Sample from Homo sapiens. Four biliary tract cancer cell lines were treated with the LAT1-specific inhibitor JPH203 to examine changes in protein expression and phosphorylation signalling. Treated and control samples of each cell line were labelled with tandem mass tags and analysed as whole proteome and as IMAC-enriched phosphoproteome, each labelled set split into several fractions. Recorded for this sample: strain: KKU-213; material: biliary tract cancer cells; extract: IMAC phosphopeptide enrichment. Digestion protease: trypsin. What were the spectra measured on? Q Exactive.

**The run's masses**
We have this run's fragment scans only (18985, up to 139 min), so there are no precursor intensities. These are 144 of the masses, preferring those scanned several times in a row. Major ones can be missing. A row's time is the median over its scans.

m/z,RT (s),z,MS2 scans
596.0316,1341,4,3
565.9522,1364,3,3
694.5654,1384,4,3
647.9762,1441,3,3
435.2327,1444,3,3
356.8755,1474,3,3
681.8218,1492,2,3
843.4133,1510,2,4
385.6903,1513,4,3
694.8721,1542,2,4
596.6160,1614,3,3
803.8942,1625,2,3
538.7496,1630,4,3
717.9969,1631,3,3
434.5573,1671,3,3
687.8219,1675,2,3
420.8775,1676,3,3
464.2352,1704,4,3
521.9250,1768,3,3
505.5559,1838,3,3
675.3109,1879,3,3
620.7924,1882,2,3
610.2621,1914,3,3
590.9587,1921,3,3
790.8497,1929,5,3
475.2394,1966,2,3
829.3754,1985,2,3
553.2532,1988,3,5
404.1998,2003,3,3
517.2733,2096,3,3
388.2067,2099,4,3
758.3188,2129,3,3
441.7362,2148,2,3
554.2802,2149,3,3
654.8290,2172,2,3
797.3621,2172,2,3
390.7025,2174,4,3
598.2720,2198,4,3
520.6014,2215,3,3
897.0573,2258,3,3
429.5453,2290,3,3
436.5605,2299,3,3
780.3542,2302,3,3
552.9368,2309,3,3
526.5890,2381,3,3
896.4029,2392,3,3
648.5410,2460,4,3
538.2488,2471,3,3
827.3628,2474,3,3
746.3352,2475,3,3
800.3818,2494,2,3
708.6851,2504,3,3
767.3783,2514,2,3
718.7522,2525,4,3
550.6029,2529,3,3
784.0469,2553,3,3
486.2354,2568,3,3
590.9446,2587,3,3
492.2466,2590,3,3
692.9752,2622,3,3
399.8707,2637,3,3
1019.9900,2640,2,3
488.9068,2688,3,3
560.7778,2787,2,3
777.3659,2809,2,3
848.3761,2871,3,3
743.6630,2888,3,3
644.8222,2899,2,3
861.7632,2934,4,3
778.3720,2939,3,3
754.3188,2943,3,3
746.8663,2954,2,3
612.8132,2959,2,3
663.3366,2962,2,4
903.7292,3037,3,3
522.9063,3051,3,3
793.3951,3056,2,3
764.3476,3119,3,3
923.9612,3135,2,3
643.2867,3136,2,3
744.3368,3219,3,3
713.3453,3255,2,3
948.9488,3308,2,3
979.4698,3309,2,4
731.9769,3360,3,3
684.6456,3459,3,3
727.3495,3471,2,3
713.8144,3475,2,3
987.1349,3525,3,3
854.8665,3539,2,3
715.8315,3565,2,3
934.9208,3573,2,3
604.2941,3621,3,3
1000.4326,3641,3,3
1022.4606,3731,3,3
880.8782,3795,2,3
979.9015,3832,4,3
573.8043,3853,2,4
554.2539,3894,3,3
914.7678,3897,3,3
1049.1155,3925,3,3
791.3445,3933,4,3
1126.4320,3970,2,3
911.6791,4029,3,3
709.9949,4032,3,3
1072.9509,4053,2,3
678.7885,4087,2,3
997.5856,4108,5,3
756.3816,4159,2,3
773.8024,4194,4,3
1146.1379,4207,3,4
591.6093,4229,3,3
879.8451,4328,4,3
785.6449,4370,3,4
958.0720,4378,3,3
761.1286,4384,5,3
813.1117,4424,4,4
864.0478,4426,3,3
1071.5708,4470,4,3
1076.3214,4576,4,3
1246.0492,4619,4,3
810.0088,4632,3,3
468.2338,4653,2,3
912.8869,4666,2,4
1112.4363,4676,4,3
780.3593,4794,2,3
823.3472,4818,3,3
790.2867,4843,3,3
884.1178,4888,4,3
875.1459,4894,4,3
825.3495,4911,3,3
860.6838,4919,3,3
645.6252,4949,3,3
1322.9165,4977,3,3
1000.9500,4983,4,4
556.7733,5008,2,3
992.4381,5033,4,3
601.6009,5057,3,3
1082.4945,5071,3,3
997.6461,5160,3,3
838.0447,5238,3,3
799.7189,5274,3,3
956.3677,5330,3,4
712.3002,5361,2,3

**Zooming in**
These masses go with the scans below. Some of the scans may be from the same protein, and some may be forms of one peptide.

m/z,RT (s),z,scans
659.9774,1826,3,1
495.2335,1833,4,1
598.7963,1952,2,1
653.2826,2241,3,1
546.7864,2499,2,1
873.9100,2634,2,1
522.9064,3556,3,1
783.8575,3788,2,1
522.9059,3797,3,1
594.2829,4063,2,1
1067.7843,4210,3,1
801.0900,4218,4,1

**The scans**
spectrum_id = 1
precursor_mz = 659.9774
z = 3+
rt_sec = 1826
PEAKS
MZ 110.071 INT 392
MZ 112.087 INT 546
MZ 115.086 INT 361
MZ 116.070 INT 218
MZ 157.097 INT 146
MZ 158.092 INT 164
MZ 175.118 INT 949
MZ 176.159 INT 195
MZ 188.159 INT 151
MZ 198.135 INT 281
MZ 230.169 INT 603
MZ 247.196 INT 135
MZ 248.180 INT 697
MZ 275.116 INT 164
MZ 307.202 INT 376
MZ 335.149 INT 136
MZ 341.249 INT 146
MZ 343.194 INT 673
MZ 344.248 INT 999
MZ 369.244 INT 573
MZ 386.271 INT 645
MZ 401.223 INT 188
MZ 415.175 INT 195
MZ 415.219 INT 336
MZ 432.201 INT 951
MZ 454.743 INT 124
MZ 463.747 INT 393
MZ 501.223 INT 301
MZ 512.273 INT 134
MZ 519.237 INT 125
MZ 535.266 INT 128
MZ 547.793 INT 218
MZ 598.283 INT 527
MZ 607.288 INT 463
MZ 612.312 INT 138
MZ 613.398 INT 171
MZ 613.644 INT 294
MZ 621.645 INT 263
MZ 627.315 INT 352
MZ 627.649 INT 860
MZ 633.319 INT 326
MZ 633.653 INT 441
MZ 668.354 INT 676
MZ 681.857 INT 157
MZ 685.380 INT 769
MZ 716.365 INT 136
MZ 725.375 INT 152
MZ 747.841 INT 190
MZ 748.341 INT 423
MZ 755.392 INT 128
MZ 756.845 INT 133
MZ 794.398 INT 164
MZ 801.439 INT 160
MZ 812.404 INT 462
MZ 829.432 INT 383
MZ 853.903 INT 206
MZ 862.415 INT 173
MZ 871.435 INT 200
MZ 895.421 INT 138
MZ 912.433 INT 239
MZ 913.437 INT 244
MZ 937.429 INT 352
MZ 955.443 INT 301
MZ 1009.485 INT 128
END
Suggested sequence: [TMT6plex]-RPSDSGPPAERS[Phospho]PC[Carbamidomethyl]R, probability 99%
Assigned peaks: 175.118 y1 | 335.149 y2 | 432.201 y3 | 386.271 b1 | 685.380 b4 | 343.194 b4++ | 829.432 b6 | 415.219 b6++ | 463.747 b7++ | 512.273 b8++ | 547.793 b9++ | 612.312 b10++ | 158.092 y1-NH3 | 415.175 y3-NH3 | 501.223 y4-H3PO4 | 598.283 y11-H3PO4++ | 747.841 y14-H3PO4++ | 668.354 b4-NH3 | 755.392 b5-NH3 | 812.404 b6-NH3 | 454.743 b7-H2O++ | 801.439 a6 | 627.315 p-H3PO4+++ | 112.087 imm(R-NH3) | 230.169 cleaved tag

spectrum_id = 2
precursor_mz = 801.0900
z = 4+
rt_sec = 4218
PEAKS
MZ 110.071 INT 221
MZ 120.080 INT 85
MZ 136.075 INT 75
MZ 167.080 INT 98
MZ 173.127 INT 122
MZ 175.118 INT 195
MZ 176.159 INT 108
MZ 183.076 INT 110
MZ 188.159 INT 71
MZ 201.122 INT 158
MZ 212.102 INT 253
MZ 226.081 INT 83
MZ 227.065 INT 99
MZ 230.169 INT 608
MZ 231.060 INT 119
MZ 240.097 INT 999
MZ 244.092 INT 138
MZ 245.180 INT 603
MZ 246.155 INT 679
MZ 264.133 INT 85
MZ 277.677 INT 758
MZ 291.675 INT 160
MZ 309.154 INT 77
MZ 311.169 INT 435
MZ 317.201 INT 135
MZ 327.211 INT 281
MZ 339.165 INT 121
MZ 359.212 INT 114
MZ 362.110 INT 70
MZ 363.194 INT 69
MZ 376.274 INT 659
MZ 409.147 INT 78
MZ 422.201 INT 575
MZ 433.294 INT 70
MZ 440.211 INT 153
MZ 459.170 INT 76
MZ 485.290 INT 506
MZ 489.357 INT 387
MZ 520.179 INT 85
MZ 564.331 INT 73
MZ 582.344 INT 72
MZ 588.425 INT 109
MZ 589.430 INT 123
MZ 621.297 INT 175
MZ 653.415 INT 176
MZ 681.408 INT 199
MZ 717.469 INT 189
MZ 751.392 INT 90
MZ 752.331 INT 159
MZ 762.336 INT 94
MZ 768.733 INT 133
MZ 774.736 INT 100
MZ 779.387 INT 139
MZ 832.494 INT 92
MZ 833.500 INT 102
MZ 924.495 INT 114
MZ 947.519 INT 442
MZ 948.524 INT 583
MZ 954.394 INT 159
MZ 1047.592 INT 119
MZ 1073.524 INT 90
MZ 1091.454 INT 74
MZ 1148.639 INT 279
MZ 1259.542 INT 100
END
Suggested sequence: [TMT6plex]-SVS[Phospho]PVQDLDDDT[Phospho]PPSPAHSDMPYDAR, probability 50%; alternatively [TMT6plex]-SVS[Phospho]PVQDLDDDTPPS[Phospho]PAHSDMPYDAR, probability 40%
The site of the modification is ambiguous.
Assigned peaks, assuming the first: 175.118 y1 | 246.155 y2 | 621.297 y5 | 752.331 y6 | 954.394 y8 | 1091.454 y9 | 1259.542 y11 | 317.201 b1 | 779.387 b5 | 762.336 y14-NH3++ | 485.290 b3-H3PO4 | 582.344 b4-H3PO4 | 681.408 b5-H3PO4 | 924.495 b7-H3PO4 | 751.392 a5 | 440.211 internal-PVQD | 459.170 internal-DLDD | 110.071 imm(H) | 136.075 imm(Y) | 230.169 cleaved tag

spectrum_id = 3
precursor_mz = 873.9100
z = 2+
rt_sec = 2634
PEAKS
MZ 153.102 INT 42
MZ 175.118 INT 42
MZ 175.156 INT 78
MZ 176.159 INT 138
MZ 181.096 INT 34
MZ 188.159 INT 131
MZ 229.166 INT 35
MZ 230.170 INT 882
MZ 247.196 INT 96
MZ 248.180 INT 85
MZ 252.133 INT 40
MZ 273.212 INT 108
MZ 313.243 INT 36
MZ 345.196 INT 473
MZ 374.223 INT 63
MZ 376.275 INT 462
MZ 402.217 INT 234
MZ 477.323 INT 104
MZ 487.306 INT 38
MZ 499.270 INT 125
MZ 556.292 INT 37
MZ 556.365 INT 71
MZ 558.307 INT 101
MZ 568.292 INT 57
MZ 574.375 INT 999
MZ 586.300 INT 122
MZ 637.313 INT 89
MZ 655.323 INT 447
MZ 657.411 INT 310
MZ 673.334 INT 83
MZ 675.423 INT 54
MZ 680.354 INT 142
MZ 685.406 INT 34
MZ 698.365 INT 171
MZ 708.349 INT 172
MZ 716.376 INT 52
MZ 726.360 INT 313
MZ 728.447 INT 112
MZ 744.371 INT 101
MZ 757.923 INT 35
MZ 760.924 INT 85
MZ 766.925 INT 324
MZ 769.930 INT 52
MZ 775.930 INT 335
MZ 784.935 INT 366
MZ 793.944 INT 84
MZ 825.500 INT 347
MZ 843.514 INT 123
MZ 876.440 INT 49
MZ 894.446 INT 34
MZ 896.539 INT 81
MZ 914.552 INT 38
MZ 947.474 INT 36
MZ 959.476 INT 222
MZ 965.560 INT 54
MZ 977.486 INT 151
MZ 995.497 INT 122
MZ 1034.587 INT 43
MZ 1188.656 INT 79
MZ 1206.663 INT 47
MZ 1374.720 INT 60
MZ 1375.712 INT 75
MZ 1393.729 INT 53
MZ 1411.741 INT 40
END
Suggested sequence: [TMT6plex]-DGPSS[Phospho]APAT[Phospho]PTK[TMT6plex], probability 95%
Assigned peaks: 376.275 y1 | 477.323 y2 | 574.375 y3 | 345.196 b1 | 402.217 b2 | 499.270 b3 | 586.300 b4 | 556.365 y3-H2O | 657.411 y4-H3PO4 | 728.447 y5-H3PO4 | 825.500 y6-H3PO4 | 896.539 y7-H3PO4 | 977.486 y7-NH3 | 568.292 b4-H2O | 655.323 b5-H3PO4 | 726.360 b6-H3PO4 | 894.446 b8-H3PO4 | 374.223 a2 | 558.307 a4 | 230.170 cleaved tag

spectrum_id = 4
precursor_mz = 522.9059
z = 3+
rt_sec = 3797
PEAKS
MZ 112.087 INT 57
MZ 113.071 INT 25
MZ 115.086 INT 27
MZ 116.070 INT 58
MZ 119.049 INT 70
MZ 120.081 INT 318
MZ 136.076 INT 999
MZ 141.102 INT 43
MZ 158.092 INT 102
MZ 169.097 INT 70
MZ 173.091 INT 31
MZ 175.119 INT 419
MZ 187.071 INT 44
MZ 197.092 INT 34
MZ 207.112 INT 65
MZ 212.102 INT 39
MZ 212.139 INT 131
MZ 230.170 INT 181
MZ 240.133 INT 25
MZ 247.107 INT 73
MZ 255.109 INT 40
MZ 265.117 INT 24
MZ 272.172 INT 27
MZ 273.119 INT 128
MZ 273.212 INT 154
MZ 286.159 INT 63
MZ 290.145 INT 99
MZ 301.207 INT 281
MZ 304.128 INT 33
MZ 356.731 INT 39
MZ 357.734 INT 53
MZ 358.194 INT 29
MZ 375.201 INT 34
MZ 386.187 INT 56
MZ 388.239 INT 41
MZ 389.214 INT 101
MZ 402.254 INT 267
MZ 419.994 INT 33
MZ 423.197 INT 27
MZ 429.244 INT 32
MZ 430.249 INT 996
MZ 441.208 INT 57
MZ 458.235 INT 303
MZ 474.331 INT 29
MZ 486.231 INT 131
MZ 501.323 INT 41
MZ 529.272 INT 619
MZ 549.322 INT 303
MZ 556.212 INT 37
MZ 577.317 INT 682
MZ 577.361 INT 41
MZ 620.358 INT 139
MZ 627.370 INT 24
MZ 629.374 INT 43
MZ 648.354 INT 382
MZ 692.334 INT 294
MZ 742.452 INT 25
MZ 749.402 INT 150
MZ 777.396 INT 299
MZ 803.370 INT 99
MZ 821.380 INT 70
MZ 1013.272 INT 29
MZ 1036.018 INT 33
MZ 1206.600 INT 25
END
Suggested sequence: [TMT6plex]-AEFAEYAS[Phospho]VDR, probability 99%
Assigned peaks: 175.119 y1 | 290.145 y2 | 389.214 y3 | 556.212 y4 | 301.207 b1 | 430.249 b2 | 577.317 b3 | 648.354 b4 | 777.396 b5 | 158.092 y1-NH3 | 273.119 y2-NH3 | 458.235 y4-H3PO4 | 529.272 y5-H3PO4 | 692.334 y6-H3PO4 | 821.380 y7-H3PO4 | 273.212 a1 | 402.254 a2 | 549.322 a3 | 620.358 a4 | 749.402 a5 | 112.087 imm(R-NH3) | 120.081 imm(F) | 136.076 imm(Y) | 230.170 cleaved tag

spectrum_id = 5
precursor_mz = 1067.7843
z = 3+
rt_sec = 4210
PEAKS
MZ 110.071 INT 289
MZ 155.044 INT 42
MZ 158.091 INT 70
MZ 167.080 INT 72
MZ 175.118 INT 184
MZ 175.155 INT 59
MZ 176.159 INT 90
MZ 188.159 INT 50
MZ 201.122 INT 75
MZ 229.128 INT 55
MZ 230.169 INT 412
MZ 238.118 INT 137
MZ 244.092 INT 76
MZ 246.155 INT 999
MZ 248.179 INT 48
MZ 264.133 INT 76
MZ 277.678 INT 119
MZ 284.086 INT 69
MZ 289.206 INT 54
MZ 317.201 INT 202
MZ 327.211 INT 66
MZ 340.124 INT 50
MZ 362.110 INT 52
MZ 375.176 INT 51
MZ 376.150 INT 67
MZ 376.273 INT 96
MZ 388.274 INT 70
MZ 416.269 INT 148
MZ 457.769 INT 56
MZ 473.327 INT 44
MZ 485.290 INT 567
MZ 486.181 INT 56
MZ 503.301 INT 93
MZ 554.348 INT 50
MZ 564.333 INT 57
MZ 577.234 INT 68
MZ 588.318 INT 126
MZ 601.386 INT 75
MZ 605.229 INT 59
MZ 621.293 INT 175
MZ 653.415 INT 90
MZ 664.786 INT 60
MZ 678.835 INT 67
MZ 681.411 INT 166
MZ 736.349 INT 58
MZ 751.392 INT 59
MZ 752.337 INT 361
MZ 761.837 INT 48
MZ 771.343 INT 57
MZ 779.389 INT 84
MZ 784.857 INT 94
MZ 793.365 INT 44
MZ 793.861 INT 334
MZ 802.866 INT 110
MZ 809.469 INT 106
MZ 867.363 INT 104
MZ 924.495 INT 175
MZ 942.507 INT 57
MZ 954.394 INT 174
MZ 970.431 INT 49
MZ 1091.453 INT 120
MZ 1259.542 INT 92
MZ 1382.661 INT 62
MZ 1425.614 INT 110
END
Suggested sequence: [TMT6plex]-SVS[Phospho]PVQDLDDDTPPS[Phospho]PAHSDMPYDAR, probability 98%
Assigned peaks: 175.118 y1 | 246.155 y2 | 621.293 y5 | 752.337 y6 | 867.363 y7 | 954.394 y8 | 1091.453 y9 | 1259.542 y11 | 317.201 b1 | 416.269 b2 | 779.389 b5 | 158.091 y1-NH3 | 229.128 y2-NH3 | 664.786 y12-H3PO4++ | 1425.614 y13-H3PO4 | 761.837 y14-H3PO4++ | 485.290 b3-H3PO4 | 681.411 b5-H3PO4 | 809.469 b6-H3PO4 | 924.495 b7-H3PO4 | 1382.661 b11-H3PO4 | 289.206 a1 | 388.274 a2 | 751.392 a5 | 244.092 internal-QD | 340.124 internal-HSD | 362.110 internal-PPS[Phospho] | 376.150 internal-PYD | 110.071 imm(H) | 230.169 cleaved tag

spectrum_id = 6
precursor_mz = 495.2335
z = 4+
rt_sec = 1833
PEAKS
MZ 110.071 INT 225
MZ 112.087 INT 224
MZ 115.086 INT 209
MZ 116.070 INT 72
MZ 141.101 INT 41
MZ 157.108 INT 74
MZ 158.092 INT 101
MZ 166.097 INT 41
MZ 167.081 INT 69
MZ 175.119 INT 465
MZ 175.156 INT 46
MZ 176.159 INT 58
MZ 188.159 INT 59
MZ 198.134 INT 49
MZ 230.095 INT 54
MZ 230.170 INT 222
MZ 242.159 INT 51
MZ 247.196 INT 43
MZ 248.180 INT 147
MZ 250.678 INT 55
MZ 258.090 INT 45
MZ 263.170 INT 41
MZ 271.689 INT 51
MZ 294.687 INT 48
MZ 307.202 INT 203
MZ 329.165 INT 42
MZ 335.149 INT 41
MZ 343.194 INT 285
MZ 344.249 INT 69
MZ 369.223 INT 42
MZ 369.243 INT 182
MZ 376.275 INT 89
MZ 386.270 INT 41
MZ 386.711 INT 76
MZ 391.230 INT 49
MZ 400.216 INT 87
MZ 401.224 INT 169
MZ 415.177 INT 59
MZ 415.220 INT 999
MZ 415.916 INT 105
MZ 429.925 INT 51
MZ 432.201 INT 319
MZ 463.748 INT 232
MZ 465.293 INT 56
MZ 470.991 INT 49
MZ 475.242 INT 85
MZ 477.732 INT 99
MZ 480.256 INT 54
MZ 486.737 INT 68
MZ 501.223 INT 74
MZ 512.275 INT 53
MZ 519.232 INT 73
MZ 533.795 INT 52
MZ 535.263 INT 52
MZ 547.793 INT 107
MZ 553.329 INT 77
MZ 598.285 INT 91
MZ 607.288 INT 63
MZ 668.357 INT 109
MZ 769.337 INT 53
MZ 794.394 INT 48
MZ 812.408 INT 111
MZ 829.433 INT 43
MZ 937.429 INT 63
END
Same neutral mass as scan 1, in a different charge state and at about the same time. The peaks in common include that scan's b6, b6++, b7++, b8++, b9++, y1, y2 and y3.
Suggested sequence: [TMT6plex]-RPSDSGPPAERS[Phospho]PC[Carbamidomethyl]R, probability 99%
Assigned peaks: 175.119 y1 | 335.149 y2 | 432.201 y3 | 386.270 b1 | 343.194 b4++ | 386.711 b5++ | 829.433 b6 | 415.220 b6++ | 463.748 b7++ | 512.275 b8++ | 547.793 b9++ | 157.108 y1-H2O | 158.092 y1-NH3 | 415.177 y3-NH3 | 501.223 y4-H3PO4 | 329.165 y5-H3PO4++ | 477.732 y8-H3PO4++ | 598.285 y11-H3PO4++ | 553.329 b3-NH3 | 668.357 b4-NH3 | 812.408 b6-NH3 | 230.095 internal-PC[Carbamidomethyl]-CO | 258.090 internal-PC[Carbamidomethyl] | 112.087 imm(R-NH3) | 230.170 cleaved tag

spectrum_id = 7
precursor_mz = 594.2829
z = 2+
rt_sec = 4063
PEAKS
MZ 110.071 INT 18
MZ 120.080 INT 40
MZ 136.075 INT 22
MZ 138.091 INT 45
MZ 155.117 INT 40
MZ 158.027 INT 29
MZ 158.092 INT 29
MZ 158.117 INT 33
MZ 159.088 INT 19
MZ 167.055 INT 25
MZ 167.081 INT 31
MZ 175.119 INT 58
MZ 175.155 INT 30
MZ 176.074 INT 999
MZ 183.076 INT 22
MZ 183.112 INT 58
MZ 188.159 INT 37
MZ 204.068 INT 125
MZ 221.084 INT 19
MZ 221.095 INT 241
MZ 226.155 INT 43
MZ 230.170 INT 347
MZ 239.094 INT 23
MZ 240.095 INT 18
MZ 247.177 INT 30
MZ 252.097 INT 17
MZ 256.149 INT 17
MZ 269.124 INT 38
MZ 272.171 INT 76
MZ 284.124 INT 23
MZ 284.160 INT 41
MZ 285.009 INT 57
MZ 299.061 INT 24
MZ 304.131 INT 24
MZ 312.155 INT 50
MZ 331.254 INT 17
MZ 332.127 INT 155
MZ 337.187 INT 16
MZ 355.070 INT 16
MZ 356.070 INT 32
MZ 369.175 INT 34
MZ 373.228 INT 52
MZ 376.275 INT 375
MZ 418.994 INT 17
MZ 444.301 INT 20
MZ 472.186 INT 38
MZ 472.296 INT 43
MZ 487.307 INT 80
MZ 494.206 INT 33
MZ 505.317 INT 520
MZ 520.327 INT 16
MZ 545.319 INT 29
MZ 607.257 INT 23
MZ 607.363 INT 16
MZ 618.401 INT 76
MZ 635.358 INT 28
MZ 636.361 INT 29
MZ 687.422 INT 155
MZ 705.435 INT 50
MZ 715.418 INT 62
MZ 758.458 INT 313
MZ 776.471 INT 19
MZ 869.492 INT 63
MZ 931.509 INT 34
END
Suggested sequence: [Acetyl]-MT[Phospho]QVTEK[TMT6plex], probability 60%; alternatively anything else, probability 40%
Assigned peaks: 376.275 y1 | 505.317 y2 | 705.435 y4 | 355.070 b2 | 487.307 y2-H2O | 687.422 y4-H2O | 230.170 cleaved tag

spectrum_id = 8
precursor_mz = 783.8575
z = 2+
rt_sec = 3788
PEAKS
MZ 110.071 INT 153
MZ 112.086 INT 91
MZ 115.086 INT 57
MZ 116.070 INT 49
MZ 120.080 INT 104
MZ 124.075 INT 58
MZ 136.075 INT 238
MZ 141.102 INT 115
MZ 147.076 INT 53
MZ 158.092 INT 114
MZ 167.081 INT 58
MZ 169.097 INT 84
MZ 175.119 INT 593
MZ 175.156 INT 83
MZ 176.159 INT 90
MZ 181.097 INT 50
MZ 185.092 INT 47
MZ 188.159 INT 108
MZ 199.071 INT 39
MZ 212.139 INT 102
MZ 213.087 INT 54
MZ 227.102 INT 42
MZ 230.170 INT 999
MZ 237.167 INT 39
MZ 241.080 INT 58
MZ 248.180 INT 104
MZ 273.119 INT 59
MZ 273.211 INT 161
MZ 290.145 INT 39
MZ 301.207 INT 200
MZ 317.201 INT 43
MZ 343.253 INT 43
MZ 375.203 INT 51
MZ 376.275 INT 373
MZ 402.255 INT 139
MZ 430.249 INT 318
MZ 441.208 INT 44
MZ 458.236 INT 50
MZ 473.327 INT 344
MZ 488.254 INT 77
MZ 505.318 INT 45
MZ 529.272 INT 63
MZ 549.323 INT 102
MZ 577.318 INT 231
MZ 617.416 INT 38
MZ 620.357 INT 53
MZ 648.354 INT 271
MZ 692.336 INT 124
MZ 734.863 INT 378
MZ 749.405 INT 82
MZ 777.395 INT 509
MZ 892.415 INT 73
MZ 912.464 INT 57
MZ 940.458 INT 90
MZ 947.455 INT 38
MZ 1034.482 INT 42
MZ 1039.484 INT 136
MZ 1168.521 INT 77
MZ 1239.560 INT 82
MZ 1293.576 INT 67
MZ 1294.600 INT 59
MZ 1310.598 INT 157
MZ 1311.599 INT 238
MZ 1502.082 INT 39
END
The same neutral mass as scan 4, at another charge and at about the same time. The peaks in common include that scan's b1, b2, b3, b4, b5, y1 and y2.
Suggested sequence: [TMT6plex]-AEFAEYAS[Phospho]VDR, probability 99%
Assigned peaks: 175.119 y1 | 290.145 y2 | 301.207 b1 | 430.249 b2 | 577.318 b3 | 648.354 b4 | 777.395 b5 | 940.458 b6 | 158.092 y1-NH3 | 273.119 y2-NH3 | 458.236 y4-H3PO4 | 529.272 y5-H3PO4 | 692.336 y6-H3PO4 | 892.415 y8-H3PO4 | 1039.484 y9-H3PO4 | 1168.521 y10-H3PO4 | 273.211 a1 | 402.255 a2 | 549.323 a3 | 620.357 a4 | 749.405 a5 | 912.464 a6 | 734.863 p-H3PO4++ | 112.086 imm(R-NH3) | 120.080 imm(F) | 136.075 imm(Y) | 230.170 cleaved tag

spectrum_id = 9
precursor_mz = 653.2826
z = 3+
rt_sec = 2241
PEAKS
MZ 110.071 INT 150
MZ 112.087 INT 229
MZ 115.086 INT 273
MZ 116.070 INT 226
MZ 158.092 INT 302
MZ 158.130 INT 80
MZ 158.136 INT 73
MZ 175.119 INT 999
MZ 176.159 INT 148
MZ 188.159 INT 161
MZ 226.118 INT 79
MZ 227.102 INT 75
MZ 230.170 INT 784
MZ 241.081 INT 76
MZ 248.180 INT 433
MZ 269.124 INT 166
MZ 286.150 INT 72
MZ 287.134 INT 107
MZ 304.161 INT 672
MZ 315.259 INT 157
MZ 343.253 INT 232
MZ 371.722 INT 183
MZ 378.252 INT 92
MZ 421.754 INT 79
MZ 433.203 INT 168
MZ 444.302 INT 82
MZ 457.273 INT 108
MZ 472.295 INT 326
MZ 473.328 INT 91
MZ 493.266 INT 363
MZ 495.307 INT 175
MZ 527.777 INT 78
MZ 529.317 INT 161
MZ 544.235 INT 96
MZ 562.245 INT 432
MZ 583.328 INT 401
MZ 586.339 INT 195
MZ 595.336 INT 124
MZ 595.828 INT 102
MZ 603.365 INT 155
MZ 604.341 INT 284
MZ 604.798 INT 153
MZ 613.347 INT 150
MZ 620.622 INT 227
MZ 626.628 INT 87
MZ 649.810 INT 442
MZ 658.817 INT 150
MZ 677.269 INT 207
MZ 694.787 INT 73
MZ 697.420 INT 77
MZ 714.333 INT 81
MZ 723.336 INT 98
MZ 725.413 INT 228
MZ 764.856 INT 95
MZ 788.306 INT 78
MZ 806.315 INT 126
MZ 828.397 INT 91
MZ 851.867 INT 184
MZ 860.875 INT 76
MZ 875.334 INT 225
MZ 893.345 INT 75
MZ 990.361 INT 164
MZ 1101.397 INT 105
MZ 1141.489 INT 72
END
Suggested sequence: [TMT6plex]-LEGGRQDS[Phospho]EDEEER, probability 99%
Assigned peaks: 175.119 y1 | 304.161 y2 | 433.203 y3 | 562.245 y4 | 677.269 y5 | 806.315 y6 | 343.253 b1 | 472.295 b2 | 529.317 b3 | 586.339 b4 | 371.722 b5++ | 493.266 b7++ | 158.092 y1-NH3 | 286.150 y2-H2O | 287.134 y2-NH3 | 544.235 y4-H2O | 788.306 y6-H2O | 875.334 y7-H3PO4 | 990.361 y8-H3PO4 | 694.787 y12-H3PO4++ | 725.413 b5-NH3 | 527.777 b8-H3PO4++ | 649.810 b10-H3PO4++ | 714.333 b11-H3PO4++ | 315.259 a1 | 444.302 a2 | 620.622 p-H3PO4+++ | 112.087 imm(R-NH3) | 230.170 cleaved tag

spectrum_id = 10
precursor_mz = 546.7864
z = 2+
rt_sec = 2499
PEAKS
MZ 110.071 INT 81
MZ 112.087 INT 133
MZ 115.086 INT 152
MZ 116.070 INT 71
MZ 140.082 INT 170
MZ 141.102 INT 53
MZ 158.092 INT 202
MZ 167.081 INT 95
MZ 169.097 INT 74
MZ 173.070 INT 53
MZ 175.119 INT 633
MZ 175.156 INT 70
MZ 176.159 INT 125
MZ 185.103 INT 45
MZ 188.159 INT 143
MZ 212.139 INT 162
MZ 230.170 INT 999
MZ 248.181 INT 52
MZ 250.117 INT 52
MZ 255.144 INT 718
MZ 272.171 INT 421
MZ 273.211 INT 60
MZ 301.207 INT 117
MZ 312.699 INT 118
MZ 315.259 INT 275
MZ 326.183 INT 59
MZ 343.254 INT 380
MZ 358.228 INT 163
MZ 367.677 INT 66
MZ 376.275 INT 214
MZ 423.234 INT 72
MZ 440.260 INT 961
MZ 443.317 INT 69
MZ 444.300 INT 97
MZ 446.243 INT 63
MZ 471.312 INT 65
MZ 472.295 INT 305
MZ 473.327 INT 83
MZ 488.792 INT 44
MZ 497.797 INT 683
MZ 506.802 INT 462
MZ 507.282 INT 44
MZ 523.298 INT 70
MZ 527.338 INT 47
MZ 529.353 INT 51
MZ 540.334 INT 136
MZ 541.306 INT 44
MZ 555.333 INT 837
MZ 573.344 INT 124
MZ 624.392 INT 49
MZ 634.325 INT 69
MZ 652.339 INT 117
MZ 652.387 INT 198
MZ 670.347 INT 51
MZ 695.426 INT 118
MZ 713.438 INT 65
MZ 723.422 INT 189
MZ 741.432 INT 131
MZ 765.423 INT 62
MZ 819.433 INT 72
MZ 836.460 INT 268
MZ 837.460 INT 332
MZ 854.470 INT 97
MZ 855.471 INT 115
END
Suggested sequence: [TMT6plex]-IET[Phospho]PAPR, probability 90%; alternatively [TMT6plex]-LET[Phospho]PAPR, probability 10%
The sequence fits with Ile and with Leu.
Assigned peaks, assuming the first: 175.119 y1 | 272.171 y2 | 440.260 y4 | 343.254 b1 | 472.295 b2 | 158.092 y1-NH3 | 255.144 y2-NH3 | 326.183 y3-NH3 | 423.234 y4-NH3 | 523.298 y5-H3PO4 | 652.339 y6-H3PO4 | 555.333 b3-H3PO4 | 652.387 b4-H3PO4 | 723.422 b5-H3PO4 | 315.259 a1 | 444.300 a2 | 497.797 p-H3PO4++ | 141.102 internal-PA-CO | 169.097 internal-PA | 112.087 imm(R-NH3) | 230.170 cleaved tag

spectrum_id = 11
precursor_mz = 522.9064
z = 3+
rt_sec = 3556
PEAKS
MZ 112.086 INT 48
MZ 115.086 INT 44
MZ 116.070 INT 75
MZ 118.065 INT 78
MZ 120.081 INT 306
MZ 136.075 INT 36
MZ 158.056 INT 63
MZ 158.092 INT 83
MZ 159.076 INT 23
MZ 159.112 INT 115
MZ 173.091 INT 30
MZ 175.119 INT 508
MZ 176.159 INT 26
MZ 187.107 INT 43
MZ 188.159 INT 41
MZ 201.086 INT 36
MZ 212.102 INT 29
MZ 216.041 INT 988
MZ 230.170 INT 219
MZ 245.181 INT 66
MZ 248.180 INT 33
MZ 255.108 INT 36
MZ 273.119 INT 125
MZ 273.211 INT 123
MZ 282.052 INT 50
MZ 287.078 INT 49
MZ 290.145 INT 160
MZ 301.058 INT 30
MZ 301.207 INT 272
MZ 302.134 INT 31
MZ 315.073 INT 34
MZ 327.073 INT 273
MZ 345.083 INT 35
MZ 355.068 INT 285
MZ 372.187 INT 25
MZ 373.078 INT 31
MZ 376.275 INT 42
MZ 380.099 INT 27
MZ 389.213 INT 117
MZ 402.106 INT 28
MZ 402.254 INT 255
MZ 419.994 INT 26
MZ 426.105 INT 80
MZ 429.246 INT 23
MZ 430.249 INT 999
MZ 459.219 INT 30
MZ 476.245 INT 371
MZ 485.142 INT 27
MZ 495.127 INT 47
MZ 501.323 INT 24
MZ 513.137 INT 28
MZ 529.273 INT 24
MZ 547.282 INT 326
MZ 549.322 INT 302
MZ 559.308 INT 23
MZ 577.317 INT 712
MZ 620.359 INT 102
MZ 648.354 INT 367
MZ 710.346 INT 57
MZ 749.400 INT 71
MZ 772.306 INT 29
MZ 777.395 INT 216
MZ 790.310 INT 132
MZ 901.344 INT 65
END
Same precursor as scan 4, but 4 min earlier. A modification may sit on another residue here, which would move the fragments between the two sites. Shared peaks include scan 4's b1, b2, b3, b4, b5, y1, y2 and y3.
Suggested sequence: [TMT6plex]-AEFAEY[Phospho]ASVDR, probability 99%
Assigned peaks: 175.119 y1 | 290.145 y2 | 389.213 y3 | 476.245 y4 | 547.282 y5 | 790.310 y6 | 301.207 b1 | 430.249 b2 | 577.317 b3 | 648.354 b4 | 777.395 b5 | 158.092 y1-NH3 | 273.119 y2-NH3 | 372.187 y3-NH3 | 459.219 y4-NH3 | 529.273 y5-H2O | 772.306 y6-H2O | 901.344 y7-H2O | 559.308 b3-H2O | 273.211 a1 | 402.254 a2 | 549.322 a3 | 620.359 a4 | 749.400 a5 | 159.076 internal-AS | 159.112 internal-SV-CO | 173.091 internal-AE-CO | 187.107 internal-SV | 201.086 internal-AE | 287.078 internal-Y[Phospho]A-CO | 302.134 internal-SVD | 315.073 internal-Y[Phospho]A | 345.083 internal-EY[Phospho]-CO | 355.068 internal-EY[Phospho]-H2O | 373.078 internal-EY[Phospho] | 402.106 internal-Y[Phospho]AS | 112.086 imm(R-NH3) | 120.081 imm(F) | 136.075 imm(Y) | 216.041 imm(Y(ph)) | 230.170 cleaved tag

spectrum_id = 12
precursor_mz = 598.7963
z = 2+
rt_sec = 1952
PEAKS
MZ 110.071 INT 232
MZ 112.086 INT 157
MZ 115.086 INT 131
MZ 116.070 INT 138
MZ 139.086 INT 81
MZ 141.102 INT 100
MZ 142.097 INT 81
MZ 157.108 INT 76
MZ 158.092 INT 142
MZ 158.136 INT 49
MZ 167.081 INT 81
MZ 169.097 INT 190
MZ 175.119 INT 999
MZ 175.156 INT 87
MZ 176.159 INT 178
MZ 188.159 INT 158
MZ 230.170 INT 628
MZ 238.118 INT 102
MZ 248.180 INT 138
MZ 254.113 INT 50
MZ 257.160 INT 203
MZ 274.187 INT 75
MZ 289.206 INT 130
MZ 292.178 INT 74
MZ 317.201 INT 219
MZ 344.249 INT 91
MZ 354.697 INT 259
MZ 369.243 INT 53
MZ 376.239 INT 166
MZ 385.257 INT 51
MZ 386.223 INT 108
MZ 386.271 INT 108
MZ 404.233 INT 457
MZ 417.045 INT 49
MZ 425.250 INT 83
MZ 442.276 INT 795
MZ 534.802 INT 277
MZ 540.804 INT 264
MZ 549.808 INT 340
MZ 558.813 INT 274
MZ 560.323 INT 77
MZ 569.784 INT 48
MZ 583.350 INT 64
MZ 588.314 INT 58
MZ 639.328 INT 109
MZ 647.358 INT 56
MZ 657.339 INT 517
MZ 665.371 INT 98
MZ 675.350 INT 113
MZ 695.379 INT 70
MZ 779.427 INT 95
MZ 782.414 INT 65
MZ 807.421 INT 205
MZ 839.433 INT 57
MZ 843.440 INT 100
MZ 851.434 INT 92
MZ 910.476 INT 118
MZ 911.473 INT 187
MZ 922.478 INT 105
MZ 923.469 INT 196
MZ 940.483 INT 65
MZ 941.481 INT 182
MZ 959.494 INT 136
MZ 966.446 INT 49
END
Suggested sequence: [TMT6plex]-SSPSS[Phospho]PAVR, probability 98%
Assigned peaks: 175.119 y1 | 274.187 y2 | 442.276 y4 | 317.201 b1 | 404.233 b2 | 588.314 b4 | 157.108 y1-H2O | 158.092 y1-NH3 | 257.160 y2-NH3 | 425.250 y4-NH3 | 695.379 y7-H3PO4 | 782.414 y8-H3PO4 | 386.223 b2-H2O | 657.339 b5-H3PO4 | 289.206 a1 | 376.239 a2 | 560.323 a4 | 549.808 p-H3PO4++ | 141.102 internal-PA-CO | 169.097 internal-PA | 112.086 imm(R-NH3) | 230.170 cleaved tag

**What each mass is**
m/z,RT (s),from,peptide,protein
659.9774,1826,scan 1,[TMT6plex]-RPSDSGPPAERS[Phospho]PC[Carbamidomethyl]R,RTKN
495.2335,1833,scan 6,[TMT6plex]-RPSDSGPPAERS[Phospho]PC[Carbamidomethyl]R,RTKN
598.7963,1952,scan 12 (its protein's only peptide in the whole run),[TMT6plex]-SSPSS[Phospho]PAVR,TRAPPC14 (rests on one peptide)
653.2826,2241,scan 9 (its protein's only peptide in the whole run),[TMT6plex]-LEGGRQDS[Phospho]EDEEER,PCGF6 (rests on one peptide)
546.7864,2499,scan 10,[TMT6plex]-IET[Phospho]PAPR,RTKN (or a close relative)
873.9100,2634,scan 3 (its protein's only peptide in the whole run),[TMT6plex]-DGPSS[Phospho]APAT[Phospho]PTK[TMT6plex],VCPIP1 (rests on one peptide)
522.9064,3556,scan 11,[TMT6plex]-AEFAEY[Phospho]ASVDR,PAG1
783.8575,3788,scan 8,[TMT6plex]-AEFAEYAS[Phospho]VDR,PAG1
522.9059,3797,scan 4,[TMT6plex]-AEFAEYAS[Phospho]VDR,PAG1
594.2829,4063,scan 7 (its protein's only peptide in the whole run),[Acetyl]-MT[Phospho]QVTEK[TMT6plex] (uncertain),"MUCL3, if the peptide is right (rests on one peptide)"
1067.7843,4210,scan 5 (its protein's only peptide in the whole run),[TMT6plex]-SVS[Phospho]PVQDLDDDTPPS[Phospho]PAHSDMPYDAR,FOXN3 (rests on one peptide)
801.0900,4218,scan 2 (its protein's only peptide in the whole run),[TMT6plex]-SVS[Phospho]PVQDLDDDT[Phospho]PPSPAHSDMPYDAR (site uncertain),FOXN3 (rests on one peptide)

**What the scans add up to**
- Scans 1, 6 and 10: 2 peptides of Rhotekin (RTKN, Q9BST9). These scans cover residues 104-118 and 431-437 of its 563 residues. 1 of the peptides could also come from a close relative.